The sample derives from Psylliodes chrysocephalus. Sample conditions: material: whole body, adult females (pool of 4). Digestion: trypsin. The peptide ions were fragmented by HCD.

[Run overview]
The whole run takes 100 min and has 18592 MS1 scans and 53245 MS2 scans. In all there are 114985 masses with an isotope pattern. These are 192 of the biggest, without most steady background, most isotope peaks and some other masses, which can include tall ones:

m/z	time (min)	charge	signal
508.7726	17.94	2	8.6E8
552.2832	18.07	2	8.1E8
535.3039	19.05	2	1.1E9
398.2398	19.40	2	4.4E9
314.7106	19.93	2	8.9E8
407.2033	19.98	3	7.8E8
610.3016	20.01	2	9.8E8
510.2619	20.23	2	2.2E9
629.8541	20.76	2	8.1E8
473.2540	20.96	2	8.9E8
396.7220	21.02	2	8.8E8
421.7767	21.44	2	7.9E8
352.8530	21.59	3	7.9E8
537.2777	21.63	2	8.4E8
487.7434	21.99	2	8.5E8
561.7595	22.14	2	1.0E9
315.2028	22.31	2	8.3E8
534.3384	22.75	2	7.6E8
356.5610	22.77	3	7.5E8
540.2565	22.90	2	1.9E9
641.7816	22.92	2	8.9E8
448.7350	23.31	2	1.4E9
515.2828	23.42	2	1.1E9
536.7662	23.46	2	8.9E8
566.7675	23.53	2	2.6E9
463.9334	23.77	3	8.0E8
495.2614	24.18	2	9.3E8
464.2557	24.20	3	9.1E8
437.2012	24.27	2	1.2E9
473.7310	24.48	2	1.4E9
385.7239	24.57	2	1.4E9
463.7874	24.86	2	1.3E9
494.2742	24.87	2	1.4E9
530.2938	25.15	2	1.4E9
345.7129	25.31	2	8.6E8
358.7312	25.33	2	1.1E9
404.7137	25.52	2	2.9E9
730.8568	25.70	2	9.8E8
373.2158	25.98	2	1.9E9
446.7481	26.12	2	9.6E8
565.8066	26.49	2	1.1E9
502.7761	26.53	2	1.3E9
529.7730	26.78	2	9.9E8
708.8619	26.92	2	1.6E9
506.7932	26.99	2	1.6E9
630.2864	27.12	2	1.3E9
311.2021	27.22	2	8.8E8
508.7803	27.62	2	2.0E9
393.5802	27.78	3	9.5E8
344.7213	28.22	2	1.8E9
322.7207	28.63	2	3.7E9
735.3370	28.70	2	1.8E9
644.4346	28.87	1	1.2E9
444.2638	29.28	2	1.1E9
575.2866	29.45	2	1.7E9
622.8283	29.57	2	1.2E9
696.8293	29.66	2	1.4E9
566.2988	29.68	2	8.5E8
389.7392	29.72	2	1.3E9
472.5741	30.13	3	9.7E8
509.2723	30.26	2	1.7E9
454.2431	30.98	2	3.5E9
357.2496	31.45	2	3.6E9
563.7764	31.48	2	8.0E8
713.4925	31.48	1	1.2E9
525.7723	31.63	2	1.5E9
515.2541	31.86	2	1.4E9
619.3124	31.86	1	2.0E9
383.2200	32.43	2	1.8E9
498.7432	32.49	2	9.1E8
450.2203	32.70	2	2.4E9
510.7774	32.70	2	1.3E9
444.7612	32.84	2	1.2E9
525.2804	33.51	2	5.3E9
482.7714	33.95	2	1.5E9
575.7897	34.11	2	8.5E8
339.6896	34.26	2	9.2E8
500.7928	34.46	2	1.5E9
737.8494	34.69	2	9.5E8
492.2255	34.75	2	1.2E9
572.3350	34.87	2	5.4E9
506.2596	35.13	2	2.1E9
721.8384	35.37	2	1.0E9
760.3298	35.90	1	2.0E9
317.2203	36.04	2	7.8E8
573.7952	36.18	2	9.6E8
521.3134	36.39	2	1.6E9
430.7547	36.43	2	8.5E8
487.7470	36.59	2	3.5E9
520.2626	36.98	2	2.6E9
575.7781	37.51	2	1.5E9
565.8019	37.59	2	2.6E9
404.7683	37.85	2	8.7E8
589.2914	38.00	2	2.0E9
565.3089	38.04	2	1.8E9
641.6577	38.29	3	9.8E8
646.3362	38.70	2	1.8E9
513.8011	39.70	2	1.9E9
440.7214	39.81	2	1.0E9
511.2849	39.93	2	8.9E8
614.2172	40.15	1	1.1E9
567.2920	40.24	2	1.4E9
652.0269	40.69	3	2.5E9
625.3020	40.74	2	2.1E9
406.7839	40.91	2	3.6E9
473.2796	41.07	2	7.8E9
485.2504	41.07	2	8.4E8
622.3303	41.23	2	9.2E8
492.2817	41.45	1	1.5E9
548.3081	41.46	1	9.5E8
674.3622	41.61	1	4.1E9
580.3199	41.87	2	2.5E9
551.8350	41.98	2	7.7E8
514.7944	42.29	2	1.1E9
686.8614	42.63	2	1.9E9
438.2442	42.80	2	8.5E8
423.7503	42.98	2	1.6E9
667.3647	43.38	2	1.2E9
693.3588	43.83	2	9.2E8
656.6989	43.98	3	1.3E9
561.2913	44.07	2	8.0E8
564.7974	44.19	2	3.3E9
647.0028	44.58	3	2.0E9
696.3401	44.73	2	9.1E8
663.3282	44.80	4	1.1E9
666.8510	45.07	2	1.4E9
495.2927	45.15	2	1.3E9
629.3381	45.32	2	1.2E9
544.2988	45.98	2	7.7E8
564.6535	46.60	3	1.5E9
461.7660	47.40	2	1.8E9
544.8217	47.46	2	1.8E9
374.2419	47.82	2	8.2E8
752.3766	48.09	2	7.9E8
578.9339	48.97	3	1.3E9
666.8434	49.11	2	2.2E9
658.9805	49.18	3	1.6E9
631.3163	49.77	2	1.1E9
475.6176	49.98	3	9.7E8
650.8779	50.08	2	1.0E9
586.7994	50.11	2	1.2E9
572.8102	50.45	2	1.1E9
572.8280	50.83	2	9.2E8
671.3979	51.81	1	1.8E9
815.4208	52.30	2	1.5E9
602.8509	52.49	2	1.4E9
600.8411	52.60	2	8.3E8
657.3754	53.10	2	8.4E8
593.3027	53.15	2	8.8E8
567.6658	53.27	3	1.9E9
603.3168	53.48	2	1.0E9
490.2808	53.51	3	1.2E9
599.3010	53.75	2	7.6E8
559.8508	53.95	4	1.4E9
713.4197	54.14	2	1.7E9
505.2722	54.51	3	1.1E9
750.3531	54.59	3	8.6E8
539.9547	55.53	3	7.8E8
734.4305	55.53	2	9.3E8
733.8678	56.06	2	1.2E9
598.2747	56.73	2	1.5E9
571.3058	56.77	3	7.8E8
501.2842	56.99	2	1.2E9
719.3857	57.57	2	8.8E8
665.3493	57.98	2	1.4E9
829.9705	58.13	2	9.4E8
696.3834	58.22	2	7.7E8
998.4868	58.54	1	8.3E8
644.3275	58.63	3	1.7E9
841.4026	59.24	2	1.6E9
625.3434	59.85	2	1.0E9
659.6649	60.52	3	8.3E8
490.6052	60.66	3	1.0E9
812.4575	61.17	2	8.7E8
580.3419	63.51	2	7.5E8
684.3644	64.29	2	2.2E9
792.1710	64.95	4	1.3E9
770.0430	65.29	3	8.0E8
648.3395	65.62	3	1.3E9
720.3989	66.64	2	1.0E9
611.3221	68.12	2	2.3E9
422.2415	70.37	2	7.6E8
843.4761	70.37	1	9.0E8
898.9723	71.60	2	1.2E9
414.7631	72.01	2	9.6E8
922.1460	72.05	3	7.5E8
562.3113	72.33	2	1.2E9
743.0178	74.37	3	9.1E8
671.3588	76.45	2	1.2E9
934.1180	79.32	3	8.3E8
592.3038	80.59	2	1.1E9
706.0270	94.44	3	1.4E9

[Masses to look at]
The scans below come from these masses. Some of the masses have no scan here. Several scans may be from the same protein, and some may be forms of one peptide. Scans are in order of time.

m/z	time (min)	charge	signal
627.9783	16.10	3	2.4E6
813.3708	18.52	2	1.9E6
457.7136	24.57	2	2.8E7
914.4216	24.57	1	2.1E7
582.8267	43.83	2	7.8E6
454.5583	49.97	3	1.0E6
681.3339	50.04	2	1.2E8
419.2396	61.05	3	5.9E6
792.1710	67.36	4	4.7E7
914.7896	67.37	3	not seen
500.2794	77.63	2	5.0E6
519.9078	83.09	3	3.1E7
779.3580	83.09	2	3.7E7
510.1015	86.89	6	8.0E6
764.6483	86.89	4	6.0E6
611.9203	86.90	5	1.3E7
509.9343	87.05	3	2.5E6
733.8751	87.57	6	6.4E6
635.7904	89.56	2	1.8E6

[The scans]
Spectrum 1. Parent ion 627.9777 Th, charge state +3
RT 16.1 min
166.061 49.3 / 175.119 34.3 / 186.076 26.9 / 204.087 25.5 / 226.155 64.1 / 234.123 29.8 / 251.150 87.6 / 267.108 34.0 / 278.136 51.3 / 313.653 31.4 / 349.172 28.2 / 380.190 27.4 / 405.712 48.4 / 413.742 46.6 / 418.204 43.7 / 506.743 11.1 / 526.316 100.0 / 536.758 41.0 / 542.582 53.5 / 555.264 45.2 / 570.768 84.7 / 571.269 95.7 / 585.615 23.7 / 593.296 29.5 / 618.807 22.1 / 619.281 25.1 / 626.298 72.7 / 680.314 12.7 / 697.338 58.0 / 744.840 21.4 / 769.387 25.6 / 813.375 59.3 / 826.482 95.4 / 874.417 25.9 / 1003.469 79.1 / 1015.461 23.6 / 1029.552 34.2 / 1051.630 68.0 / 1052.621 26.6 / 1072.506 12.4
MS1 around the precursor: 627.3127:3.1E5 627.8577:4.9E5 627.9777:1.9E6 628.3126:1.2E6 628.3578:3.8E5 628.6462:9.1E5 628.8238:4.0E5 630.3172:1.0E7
Best candidate: KKHEAFESDLAAHQDR (prob. 99%)
Peaks accounted for:
175.12 y1
278.14 y4^2
313.65 y5^2
349.17 y6^2
405.71 y7^2
418.20 y3
506.74 y9^2
536.76 b9^2
542.58 y14^3
555.26 y4
571.27 y10^2
593.30 b10^2
626.30 y5
680.31 y12^2
697.34 y6
744.84 y13^2
813.38 y14^2
1072.51 b9

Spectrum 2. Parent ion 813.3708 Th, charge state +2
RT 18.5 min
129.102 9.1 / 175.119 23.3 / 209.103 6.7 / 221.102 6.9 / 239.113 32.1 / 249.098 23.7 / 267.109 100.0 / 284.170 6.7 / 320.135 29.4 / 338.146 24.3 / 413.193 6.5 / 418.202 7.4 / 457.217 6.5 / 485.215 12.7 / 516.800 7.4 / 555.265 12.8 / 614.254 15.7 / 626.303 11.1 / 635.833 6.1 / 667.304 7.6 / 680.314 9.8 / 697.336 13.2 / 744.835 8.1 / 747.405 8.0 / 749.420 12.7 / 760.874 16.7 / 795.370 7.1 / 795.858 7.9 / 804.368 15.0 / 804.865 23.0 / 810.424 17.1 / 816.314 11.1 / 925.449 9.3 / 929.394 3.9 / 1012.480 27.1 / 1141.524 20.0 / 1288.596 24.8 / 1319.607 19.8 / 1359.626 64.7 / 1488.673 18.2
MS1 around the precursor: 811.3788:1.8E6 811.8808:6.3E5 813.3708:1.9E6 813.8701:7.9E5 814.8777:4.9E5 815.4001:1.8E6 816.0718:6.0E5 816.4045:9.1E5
Against scan 1, this peptide measures about 256.18 Da lighter. The peaks in common include scan 1's y1, y3, y4, y5, y6, y12^2 and y13^2. Shifted by that mass: that scan's b9 to 816.31 (b7 here).
Best candidate: HEAFESDLAAHQDR (prob. 99%)
Peaks accounted for:
175.12 y1
209.10 internal AH
239.11 a2
249.10 b2-H2O
267.11 b2
320.14 b3-H2O
338.15 b3
418.20 y3
457.22 a4
485.22 b4
555.27 y4
614.25 b5
626.30 y5
680.31 y12^2
697.34 y6
744.84 y13^2
804.37 prec-H2O^2
804.87 prec-NH3^2
810.42 y7
816.31 b7
925.45 y8
929.39 b8
1012.48 y9
1141.52 y10
1288.60 y11
1359.63 y12
1488.67 y13

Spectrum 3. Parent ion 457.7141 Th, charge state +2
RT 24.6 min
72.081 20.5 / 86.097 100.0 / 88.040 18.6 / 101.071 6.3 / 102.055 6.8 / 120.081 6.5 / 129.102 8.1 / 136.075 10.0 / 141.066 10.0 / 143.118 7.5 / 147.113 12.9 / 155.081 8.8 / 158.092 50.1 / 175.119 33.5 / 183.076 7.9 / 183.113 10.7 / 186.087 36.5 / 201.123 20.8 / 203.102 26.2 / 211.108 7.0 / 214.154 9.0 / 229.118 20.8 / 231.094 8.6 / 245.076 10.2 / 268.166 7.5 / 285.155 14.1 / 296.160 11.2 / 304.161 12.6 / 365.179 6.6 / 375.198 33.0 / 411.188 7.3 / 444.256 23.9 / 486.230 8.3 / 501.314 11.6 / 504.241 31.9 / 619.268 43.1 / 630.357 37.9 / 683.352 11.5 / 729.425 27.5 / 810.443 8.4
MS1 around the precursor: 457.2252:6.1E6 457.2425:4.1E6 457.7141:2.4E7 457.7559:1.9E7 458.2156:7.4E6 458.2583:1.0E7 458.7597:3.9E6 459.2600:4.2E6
Best candidate: (pyro)-QALDEAER (prob. 99%)
Peaks accounted for:
86.10 imm. L/I
88.04 imm. D
101.07 imm. Q
102.06 imm. E
155.08 a2
158.09 y1-NH3
175.12 y1
183.08 b2
201.12 internal LD-CO
229.12 internal LD
245.08 internal DE
268.17 a3
296.16 b3
304.16 y2
375.20 y3
411.19 b4
486.23 y4-H2O
504.24 y4
619.27 y5
Looks chimeric with: NAVENVLR, 2+, precursor 457.76. Ions: b2 186.09, b3 285.16, y4 501.31, y5 630.36, y6 729.43

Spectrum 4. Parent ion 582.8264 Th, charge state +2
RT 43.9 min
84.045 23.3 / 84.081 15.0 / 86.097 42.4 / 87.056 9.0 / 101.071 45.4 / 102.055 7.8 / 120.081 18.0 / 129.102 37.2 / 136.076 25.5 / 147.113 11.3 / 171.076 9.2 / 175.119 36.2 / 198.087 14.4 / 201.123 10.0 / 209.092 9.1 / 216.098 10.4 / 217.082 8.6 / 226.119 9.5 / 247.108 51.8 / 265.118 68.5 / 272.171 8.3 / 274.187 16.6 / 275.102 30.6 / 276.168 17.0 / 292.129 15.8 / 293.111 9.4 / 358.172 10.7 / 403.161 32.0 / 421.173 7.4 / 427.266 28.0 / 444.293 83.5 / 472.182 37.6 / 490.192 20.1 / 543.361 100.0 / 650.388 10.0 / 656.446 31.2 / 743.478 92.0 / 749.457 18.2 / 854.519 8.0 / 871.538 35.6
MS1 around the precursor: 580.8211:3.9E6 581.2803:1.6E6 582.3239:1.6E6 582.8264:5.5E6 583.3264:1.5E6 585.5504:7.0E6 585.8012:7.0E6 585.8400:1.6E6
Best candidate: EYQSIVGLVR as its M+1 isotope (prob. 99%)
Peaks accounted for:
84.05 imm. E-H2O
86.10 imm. L/I
101.07 imm. Q
102.06 a1
136.08 imm. Y
175.12 y1
198.09 internal QS-H2O
201.12 internal SI
216.10 internal QS
265.12 a2
274.19 y2
275.10 b2-H2O
292.13 internal YQ
293.11 b2
403.16 b3-H2O
421.17 b3
427.27 y4-NH3
444.29 y4
490.19 b4-H2O
543.36 y5
656.45 y6
743.48 y7
871.54 y8

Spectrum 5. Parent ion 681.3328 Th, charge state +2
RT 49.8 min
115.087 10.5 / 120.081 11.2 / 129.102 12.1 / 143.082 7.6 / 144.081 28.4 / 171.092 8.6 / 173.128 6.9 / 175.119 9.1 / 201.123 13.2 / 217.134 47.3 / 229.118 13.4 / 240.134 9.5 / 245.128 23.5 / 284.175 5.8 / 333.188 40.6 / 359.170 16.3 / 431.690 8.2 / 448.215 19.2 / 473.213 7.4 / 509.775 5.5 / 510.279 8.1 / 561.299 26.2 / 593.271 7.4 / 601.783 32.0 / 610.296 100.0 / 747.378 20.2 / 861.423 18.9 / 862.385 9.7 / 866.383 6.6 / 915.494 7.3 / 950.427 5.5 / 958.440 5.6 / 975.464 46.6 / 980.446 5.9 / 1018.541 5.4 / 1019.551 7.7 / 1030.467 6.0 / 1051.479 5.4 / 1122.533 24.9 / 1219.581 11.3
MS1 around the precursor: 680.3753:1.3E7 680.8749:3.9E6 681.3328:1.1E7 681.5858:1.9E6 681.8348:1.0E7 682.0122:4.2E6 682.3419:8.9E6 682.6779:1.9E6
Best candidate: AAPFNNWLDGTR (prob. 99%)
Peaks accounted for:
115.09 a2
120.08 imm. F
143.08 b2
175.12 y1
201.12 internal LD-CO
217.13 internal PF-CO
229.12 internal LD
240.13 b3
245.13 internal PF
333.19 y3
359.17 internal PFN
448.22 y4
473.21 internal PFNN
561.30 y5
601.78 y10-NH3^2
610.30 y10^2
747.38 y6
861.42 y7
958.44 y8-NH3
975.46 y8
1122.53 y9
1219.58 y10

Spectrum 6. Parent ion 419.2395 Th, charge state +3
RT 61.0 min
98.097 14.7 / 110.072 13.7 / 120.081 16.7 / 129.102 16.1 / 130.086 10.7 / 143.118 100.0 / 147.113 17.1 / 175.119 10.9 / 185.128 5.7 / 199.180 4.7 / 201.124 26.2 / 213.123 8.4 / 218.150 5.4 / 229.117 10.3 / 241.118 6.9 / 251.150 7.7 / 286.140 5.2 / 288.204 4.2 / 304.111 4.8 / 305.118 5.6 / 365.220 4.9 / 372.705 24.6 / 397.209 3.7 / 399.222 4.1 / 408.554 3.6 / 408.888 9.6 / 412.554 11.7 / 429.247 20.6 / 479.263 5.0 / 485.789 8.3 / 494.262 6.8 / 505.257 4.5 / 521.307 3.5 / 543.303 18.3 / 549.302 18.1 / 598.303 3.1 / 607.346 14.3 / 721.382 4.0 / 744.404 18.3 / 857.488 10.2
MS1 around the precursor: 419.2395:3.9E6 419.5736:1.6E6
Best candidate: (cam)-IDILHLEFAK (prob. 85%)
Peaks accounted for:
110.07 imm. H
120.08 imm. F
129.10 y1-H2O
130.09 y1-NH3
143.12 a1
147.11 y1
201.12 y2-NH3
218.15 y2
229.12 internal DI
251.15 internal LH
286.14 b2
365.22 y3
372.71 y6^2
399.22 b3
429.25 y7^2
479.26 internal DILH
485.79 y8^2
494.26 y4
543.30 y9^2
607.35 y5
744.40 y6
857.49 y7

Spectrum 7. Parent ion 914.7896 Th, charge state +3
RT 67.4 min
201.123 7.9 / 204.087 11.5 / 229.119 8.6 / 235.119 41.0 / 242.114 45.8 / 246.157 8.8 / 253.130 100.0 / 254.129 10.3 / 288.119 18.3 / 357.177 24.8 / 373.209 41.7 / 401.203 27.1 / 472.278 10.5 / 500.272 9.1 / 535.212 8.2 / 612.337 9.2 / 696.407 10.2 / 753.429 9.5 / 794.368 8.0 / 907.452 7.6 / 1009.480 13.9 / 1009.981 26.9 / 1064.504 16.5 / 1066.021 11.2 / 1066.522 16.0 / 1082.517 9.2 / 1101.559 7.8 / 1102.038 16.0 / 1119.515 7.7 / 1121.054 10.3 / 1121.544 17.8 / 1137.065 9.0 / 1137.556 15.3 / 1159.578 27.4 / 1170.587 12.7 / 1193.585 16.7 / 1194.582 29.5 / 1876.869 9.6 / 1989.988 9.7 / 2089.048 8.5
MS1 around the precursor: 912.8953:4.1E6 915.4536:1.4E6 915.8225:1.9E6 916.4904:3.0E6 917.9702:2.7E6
Best candidate: VEQIAAIAQELNTLEYHDSASVNAR (prob. 90%)
Peaks accounted for:
201.12 a2
229.12 b2
246.16 y2
357.18 b3
401.20 y8-H2O^2
612.34 b6
1009.48 y18^2
1009.98 y18^2 M+1
1066.02 y19^2
1066.52 y19^2 M+1
1101.56 y20^2
1119.52 y10
1137.07 y21^2
1193.59 y22^2

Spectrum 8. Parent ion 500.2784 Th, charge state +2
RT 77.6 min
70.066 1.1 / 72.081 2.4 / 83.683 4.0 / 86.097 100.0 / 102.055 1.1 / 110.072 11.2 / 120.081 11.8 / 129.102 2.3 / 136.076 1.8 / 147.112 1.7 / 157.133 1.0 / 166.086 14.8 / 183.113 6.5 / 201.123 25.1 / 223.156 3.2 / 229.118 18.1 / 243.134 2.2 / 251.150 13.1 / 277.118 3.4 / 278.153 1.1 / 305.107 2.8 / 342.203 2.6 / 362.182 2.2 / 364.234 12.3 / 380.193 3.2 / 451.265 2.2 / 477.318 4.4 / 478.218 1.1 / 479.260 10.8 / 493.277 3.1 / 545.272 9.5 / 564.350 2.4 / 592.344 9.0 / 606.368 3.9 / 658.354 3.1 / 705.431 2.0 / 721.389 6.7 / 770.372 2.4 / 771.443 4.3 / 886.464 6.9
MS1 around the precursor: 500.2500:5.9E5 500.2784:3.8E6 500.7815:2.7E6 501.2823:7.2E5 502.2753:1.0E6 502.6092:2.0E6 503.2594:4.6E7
Best candidate: IDILHLEF (prob. 99%)
Peaks accounted for:
86.10 imm. L/I
102.06 imm. E
110.07 imm. H
120.08 imm. F
166.09 y1
201.12 a2
223.16 internal LH-CO
229.12 b2
243.13 internal LE
251.15 internal LH
277.12 y2-H2O
342.20 b3
362.18 internal HLE-H2O
364.23 internal ILH
380.19 internal HLE
477.32 internal ILHL
479.26 internal DILH
493.28 internal LHLE
545.27 y4
564.35 a5
592.34 b5
658.35 y5
705.43 b6
771.44 y6
886.46 y7

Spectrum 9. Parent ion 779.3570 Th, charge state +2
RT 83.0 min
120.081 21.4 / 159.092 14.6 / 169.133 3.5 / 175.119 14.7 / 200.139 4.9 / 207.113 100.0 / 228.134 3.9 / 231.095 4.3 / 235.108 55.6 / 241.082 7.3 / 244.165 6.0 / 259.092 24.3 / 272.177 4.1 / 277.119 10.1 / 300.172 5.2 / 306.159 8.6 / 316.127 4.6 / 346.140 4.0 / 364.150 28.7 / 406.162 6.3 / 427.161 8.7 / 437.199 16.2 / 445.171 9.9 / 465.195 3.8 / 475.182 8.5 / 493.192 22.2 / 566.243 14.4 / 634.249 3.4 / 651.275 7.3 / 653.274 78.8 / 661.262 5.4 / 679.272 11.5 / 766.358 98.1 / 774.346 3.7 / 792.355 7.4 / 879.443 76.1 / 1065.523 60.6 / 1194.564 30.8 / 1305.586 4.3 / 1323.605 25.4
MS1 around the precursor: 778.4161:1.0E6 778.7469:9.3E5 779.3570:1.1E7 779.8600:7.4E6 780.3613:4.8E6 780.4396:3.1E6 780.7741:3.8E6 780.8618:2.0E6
Best candidate: SFEEWLLSEMMR (prob. 99%)
Peaks accounted for:
120.08 imm. F
159.09 imm. W
175.12 y1
207.11 a2
231.10 internal EE-CO
235.11 b2
241.08 internal EE-H2O
259.09 internal EE
272.18 internal WL-CO
277.12 internal FE
300.17 internal WL
306.16 y2
316.13 internal EW
346.14 b3-H2O
364.15 b3
406.16 internal FEE
427.16 internal EEW-H2O
437.20 y3
445.17 internal EEW
465.20 a4
475.18 b4-H2O
493.19 b4
566.24 y4
651.28 a5
653.27 y5
661.26 b5-H2O
679.27 b5
766.36 y6
774.35 b6-H2O
792.36 b6
879.44 y7
1065.52 y8
1194.56 y9
1305.59 y10-H2O
1323.61 y10

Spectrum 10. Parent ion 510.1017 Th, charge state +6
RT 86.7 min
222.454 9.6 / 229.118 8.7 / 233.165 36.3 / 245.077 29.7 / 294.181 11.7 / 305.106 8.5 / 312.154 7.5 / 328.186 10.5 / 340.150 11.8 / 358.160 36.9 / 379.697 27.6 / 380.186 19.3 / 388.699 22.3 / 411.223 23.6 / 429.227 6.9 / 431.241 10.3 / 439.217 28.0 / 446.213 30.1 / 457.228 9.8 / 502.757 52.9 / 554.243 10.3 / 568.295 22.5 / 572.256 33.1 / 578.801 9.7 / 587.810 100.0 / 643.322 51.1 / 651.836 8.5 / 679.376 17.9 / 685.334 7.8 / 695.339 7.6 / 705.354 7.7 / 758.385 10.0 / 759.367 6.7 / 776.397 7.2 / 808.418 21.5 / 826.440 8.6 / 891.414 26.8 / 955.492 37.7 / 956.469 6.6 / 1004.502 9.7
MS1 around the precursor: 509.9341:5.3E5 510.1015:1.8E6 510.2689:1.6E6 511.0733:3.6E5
Best candidate: EDLVDIFIVHTVEEIQGLIDAHHHFK as its M+1 isotope (prob. 99%)
Peaks accounted for:
229.12 internal DL
245.08 b2
294.18 y2
328.19 internal DLV
340.15 b3-H2O
358.16 b3
380.19 y6-NH3^2
388.70 y6^2
431.24 y3
439.22 b4-H2O
446.21 y7^2
457.23 b4
502.76 y8^2
554.24 b5-H2O
568.30 y4
572.26 b5
578.80 y10-H2O^2
587.81 y10^2
643.32 y11-NH3^2
651.84 y11^2
685.33 b6
705.35 y5
759.37 y6-NH3
776.40 y6
891.41 y7
1004.50 y8

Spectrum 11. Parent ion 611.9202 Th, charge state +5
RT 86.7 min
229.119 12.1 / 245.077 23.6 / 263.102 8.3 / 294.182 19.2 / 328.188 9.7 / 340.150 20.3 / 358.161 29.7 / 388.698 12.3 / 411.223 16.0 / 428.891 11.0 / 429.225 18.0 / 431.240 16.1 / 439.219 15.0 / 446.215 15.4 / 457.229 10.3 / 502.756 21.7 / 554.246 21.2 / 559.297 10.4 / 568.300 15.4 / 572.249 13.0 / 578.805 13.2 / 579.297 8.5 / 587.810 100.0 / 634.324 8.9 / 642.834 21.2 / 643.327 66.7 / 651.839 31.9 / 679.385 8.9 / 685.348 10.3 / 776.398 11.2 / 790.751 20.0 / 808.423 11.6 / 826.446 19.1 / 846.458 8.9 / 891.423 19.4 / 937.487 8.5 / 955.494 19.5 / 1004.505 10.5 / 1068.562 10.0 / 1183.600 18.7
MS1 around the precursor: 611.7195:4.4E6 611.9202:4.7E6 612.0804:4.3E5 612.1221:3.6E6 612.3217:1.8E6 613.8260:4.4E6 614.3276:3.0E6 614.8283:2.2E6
Best candidate: EDLVDIFIVHTVEEIQGLIDAHHHFK as its M+1 isotope (prob. 99%)
Peaks accounted for:
229.12 internal DL
245.08 b2
294.18 y2
328.19 internal DLV
340.15 b3-H2O
358.16 b3
388.70 y6^2
431.24 y3
439.22 b4-H2O
446.22 y7^2
457.23 b4
502.76 y8^2
554.25 b5-H2O
559.30 y9^2
568.30 y4
578.81 y10-H2O^2
579.30 y10-NH3^2
587.81 y10^2
642.83 y11-H2O^2
643.33 y11-NH3^2
651.84 y11^2
776.40 y6
790.75 y20^3
891.42 y7
937.49 y16^2
1004.51 y8

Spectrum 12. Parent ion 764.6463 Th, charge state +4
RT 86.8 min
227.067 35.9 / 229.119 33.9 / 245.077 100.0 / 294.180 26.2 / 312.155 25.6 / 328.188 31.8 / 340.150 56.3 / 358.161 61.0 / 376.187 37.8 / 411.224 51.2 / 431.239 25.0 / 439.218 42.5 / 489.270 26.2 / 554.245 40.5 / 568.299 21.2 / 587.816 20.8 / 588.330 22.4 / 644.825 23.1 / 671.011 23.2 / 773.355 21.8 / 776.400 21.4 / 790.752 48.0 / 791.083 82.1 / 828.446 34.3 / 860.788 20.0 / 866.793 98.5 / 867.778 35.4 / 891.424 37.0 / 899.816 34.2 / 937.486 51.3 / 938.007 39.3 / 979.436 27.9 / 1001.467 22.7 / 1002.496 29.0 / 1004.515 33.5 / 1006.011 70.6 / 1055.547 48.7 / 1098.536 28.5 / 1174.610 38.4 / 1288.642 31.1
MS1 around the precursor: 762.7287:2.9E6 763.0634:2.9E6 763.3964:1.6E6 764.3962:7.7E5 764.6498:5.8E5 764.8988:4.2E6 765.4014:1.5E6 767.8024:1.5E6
Best candidate: EDLVDIFIVHTVEEIQGLIDAHHHFK as its M+1 isotope (prob. 99%)
Peaks accounted for:
227.07 b2-H2O
229.12 internal DL
245.08 b2
294.18 y2
328.19 internal DLV
340.15 b3-H2O
358.16 b3
376.19 internal DIF
431.24 y3
439.22 b4-H2O
489.27 internal DIFI
554.25 b5-H2O
568.30 y4
587.82 y10^2
671.01 y17^3
776.40 y6
790.75 y20^3
791.08 y20^3 M+1
828.45 y21^3
866.79 y22^3
891.42 y7
899.82 y23^3
937.49 y16^2
1004.52 y8
1006.01 y17^2
1055.55 y18^2
1174.61 y10

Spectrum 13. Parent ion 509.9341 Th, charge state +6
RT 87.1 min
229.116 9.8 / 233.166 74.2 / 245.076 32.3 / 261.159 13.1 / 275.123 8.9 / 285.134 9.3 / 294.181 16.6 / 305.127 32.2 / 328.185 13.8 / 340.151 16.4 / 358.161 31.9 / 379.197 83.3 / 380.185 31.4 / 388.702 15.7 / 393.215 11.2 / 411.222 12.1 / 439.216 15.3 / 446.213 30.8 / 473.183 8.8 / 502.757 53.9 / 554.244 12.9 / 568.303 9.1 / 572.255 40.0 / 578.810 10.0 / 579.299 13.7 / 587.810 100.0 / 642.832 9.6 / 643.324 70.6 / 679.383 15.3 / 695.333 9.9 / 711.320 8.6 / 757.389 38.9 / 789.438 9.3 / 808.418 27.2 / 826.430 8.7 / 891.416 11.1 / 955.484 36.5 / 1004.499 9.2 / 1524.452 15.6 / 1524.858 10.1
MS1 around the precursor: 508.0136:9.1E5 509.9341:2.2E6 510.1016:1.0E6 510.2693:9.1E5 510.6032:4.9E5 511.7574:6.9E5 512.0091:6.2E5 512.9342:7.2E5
Best candidate: EDLVDIFIVHTVEEIQGLIDAHHHFK (prob. 90%)
Peaks accounted for:
229.12 internal DL
233.17 internal IF-CO
245.08 b2
261.16 internal IF
275.12 internal HH
285.13 internal HF
294.18 y2
328.19 internal DLV
340.15 b3-H2O
358.16 b3
380.19 y6-NH3^2
388.70 y6^2
439.22 b4-H2O
446.21 y7^2
502.76 y8^2
554.24 b5-H2O
568.30 y4
572.26 b5
578.81 y10-H2O^2
579.30 y10-NH3^2
587.81 y10^2
642.83 y11-H2O^2
643.32 y11-NH3^2
891.42 y7
1004.50 y8

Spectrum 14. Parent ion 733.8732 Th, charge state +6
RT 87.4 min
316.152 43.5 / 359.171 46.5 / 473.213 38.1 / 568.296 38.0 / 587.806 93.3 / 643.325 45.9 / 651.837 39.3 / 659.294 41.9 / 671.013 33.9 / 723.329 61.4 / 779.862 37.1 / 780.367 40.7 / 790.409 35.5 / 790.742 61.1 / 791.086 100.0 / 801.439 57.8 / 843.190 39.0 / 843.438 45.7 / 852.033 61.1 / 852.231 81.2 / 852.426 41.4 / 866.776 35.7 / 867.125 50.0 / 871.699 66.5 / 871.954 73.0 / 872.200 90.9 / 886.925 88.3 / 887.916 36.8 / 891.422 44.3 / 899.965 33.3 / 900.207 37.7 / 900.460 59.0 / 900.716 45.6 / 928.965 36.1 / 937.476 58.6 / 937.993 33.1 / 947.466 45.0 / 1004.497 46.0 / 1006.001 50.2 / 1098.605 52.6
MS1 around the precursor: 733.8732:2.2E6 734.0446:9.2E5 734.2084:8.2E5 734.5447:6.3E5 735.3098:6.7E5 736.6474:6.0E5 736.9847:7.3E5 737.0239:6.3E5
Best candidate: AAPFNNWLDGTREDLVDIFIVHTVEEIQGLIDAHHHFK as its M+1 isotope (prob. 25%) / AAPFNN(deam)WLDGTREDLVDIFIVHTVEEIQGLIDAHHHFK (prob. 20%) / AAPFN(deam)NWLDGTREDLVDIFIVHTVEEIQGLIDAHHHFK (prob. 15%)
The 1 Da shift has two readings: isotope or deamidation.
Peaks accounted for, assuming the first:
359.17 internal PFN
473.21 internal PFNN
568.30 y4
587.81 y10^2
643.33 y11-NH3^2
651.84 y11^2
659.29 internal PFNNW
671.01 y17^3
790.74 y20^3
866.78 y22^3
891.42 y7
928.97 y16-NH3^2
937.48 y16^2
1004.50 y8
1006.00 y17^2

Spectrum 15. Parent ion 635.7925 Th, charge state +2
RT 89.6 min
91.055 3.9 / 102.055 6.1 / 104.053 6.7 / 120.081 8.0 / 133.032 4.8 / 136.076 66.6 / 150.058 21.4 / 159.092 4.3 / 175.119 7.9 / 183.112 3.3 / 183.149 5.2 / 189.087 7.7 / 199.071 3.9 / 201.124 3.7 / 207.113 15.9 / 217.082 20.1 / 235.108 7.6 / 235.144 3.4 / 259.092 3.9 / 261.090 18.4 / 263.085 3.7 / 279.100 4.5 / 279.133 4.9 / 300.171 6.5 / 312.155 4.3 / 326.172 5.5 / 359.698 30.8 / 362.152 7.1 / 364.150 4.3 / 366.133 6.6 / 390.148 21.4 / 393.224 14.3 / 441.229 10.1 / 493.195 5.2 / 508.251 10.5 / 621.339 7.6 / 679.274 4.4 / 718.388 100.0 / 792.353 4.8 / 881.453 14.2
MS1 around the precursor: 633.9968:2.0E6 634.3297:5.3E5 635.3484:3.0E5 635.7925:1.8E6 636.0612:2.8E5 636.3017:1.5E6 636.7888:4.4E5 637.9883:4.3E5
Compared with scan 9, this peptide measures about 287.13 Da lighter. The peaks in common include scan 9's b2, b3, b4, b5 and b6.
Best candidate: SFEEWLLSEM (prob. 90%)
Peaks accounted for:
102.06 imm. E
104.05 imm. M
120.08 imm. F
150.06 y1
159.09 imm. W
207.11 a2
235.11 b2
261.09 y2-H2O
279.10 y2
364.15 b3
366.13 y3
493.20 b4
679.27 b5
792.35 b6

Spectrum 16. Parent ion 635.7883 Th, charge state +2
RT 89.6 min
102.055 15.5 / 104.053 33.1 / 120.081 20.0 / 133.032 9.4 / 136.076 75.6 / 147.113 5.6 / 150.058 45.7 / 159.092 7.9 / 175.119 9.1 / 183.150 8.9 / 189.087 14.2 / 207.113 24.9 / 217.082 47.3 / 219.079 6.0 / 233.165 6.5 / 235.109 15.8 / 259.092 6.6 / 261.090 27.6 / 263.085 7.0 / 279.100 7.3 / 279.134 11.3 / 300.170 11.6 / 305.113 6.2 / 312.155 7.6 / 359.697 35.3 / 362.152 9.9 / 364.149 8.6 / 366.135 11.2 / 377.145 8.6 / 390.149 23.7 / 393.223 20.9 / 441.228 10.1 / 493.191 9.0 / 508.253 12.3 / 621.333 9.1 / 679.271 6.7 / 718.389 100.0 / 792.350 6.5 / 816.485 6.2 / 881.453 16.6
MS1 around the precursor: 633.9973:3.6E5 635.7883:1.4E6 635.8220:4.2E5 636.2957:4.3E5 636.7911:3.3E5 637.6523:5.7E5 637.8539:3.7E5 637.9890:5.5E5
The same precursor as scan 15 and at about the same time. The peaks in common include scan 15's b2, b3, b4, b5, b6, y1, y2 and y3.
Best candidate: SFEEWLLSEM (prob. 99%)
Peaks accounted for:
102.06 imm. E
104.05 imm. M
120.08 imm. F
150.06 y1
159.09 imm. W
207.11 a2
235.11 b2
261.09 y2-H2O
279.10 y2
364.15 b3
366.14 y3
493.19 b4
679.27 b5
792.35 b6

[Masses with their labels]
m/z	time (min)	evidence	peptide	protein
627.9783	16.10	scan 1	KKHEAFESDLAAHQDR	Alpha-actinin, sarcomeric (A0A9P0CRR4)
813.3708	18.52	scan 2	HEAFESDLAAHQDR	Alpha-actinin, sarcomeric (A0A9P0CRR4)
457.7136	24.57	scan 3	(pyro)-QALDEAER	Alpha-actinin, sarcomeric (A0A9P0CRR4)
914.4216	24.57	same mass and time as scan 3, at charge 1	(pyro)-QALDEAER	Alpha-actinin, sarcomeric (A0A9P0CRR4)
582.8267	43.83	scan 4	EYQSIVGLVR as its M+1 isotope	Alpha-actinin, sarcomeric (A0A9P0CRR4)
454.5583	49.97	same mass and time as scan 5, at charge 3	AAPFNNWLDGTR	Alpha-actinin, sarcomeric (A0A9P0CRR4)
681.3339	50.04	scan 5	AAPFNNWLDGTR	Alpha-actinin, sarcomeric (A0A9P0CRR4)
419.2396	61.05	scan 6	(cam)-IDILHLEFAK	Alpha-actinin, sarcomeric (A0A9P0CRR4)
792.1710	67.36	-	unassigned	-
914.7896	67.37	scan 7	VEQIAAIAQELNTLEYHDSASVNAR	Alpha-actinin, sarcomeric (A0A9P0CRR4)
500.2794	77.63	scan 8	IDILHLEF	Alpha-actinin, sarcomeric (A0A9P0CRR4)
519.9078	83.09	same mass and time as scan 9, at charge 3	SFEEWLLSEMMR	Alpha-actinin, sarcomeric (A0A9P0CRR4)
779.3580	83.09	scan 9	SFEEWLLSEMMR	Alpha-actinin, sarcomeric (A0A9P0CRR4)
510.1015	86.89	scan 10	EDLVDIFIVHTVEEIQGLIDAHHHFK as its M+1 isotope	Alpha-actinin, sarcomeric (A0A9P0CRR4)
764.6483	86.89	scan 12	EDLVDIFIVHTVEEIQGLIDAHHHFK as its M+1 isotope	Alpha-actinin, sarcomeric (A0A9P0CRR4)
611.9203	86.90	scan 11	EDLVDIFIVHTVEEIQGLIDAHHHFK as its M+1 isotope	Alpha-actinin, sarcomeric (A0A9P0CRR4)
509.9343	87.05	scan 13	EDLVDIFIVHTVEEIQGLIDAHHHFK	Alpha-actinin, sarcomeric (A0A9P0CRR4)
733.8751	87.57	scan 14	AAPFNNWLDGTREDLVDIFIVHTVEEIQGLIDAHHHFK as its M+1 isotope (only a guess)	Alpha-actinin, sarcomeric (A0A9P0CRR4), if the peptide is right
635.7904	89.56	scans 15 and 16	SFEEWLLSEM	Alpha-actinin, sarcomeric (A0A9P0CRR4)

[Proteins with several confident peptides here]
- Scans 1, 2, 3, 4, 5, 6, 7, 8, 9, 10, 11, 12, 13, 15 and 16: 11 peptides of Alpha-actinin, sarcomeric (PSYICH_LOCUS5733, A0A9P0CRR4). These scans cover residues 370-381, 428-468, 488-495, 500-509, 511-548 and 557-566 of its 939 residues. Scan 14 may belong here too.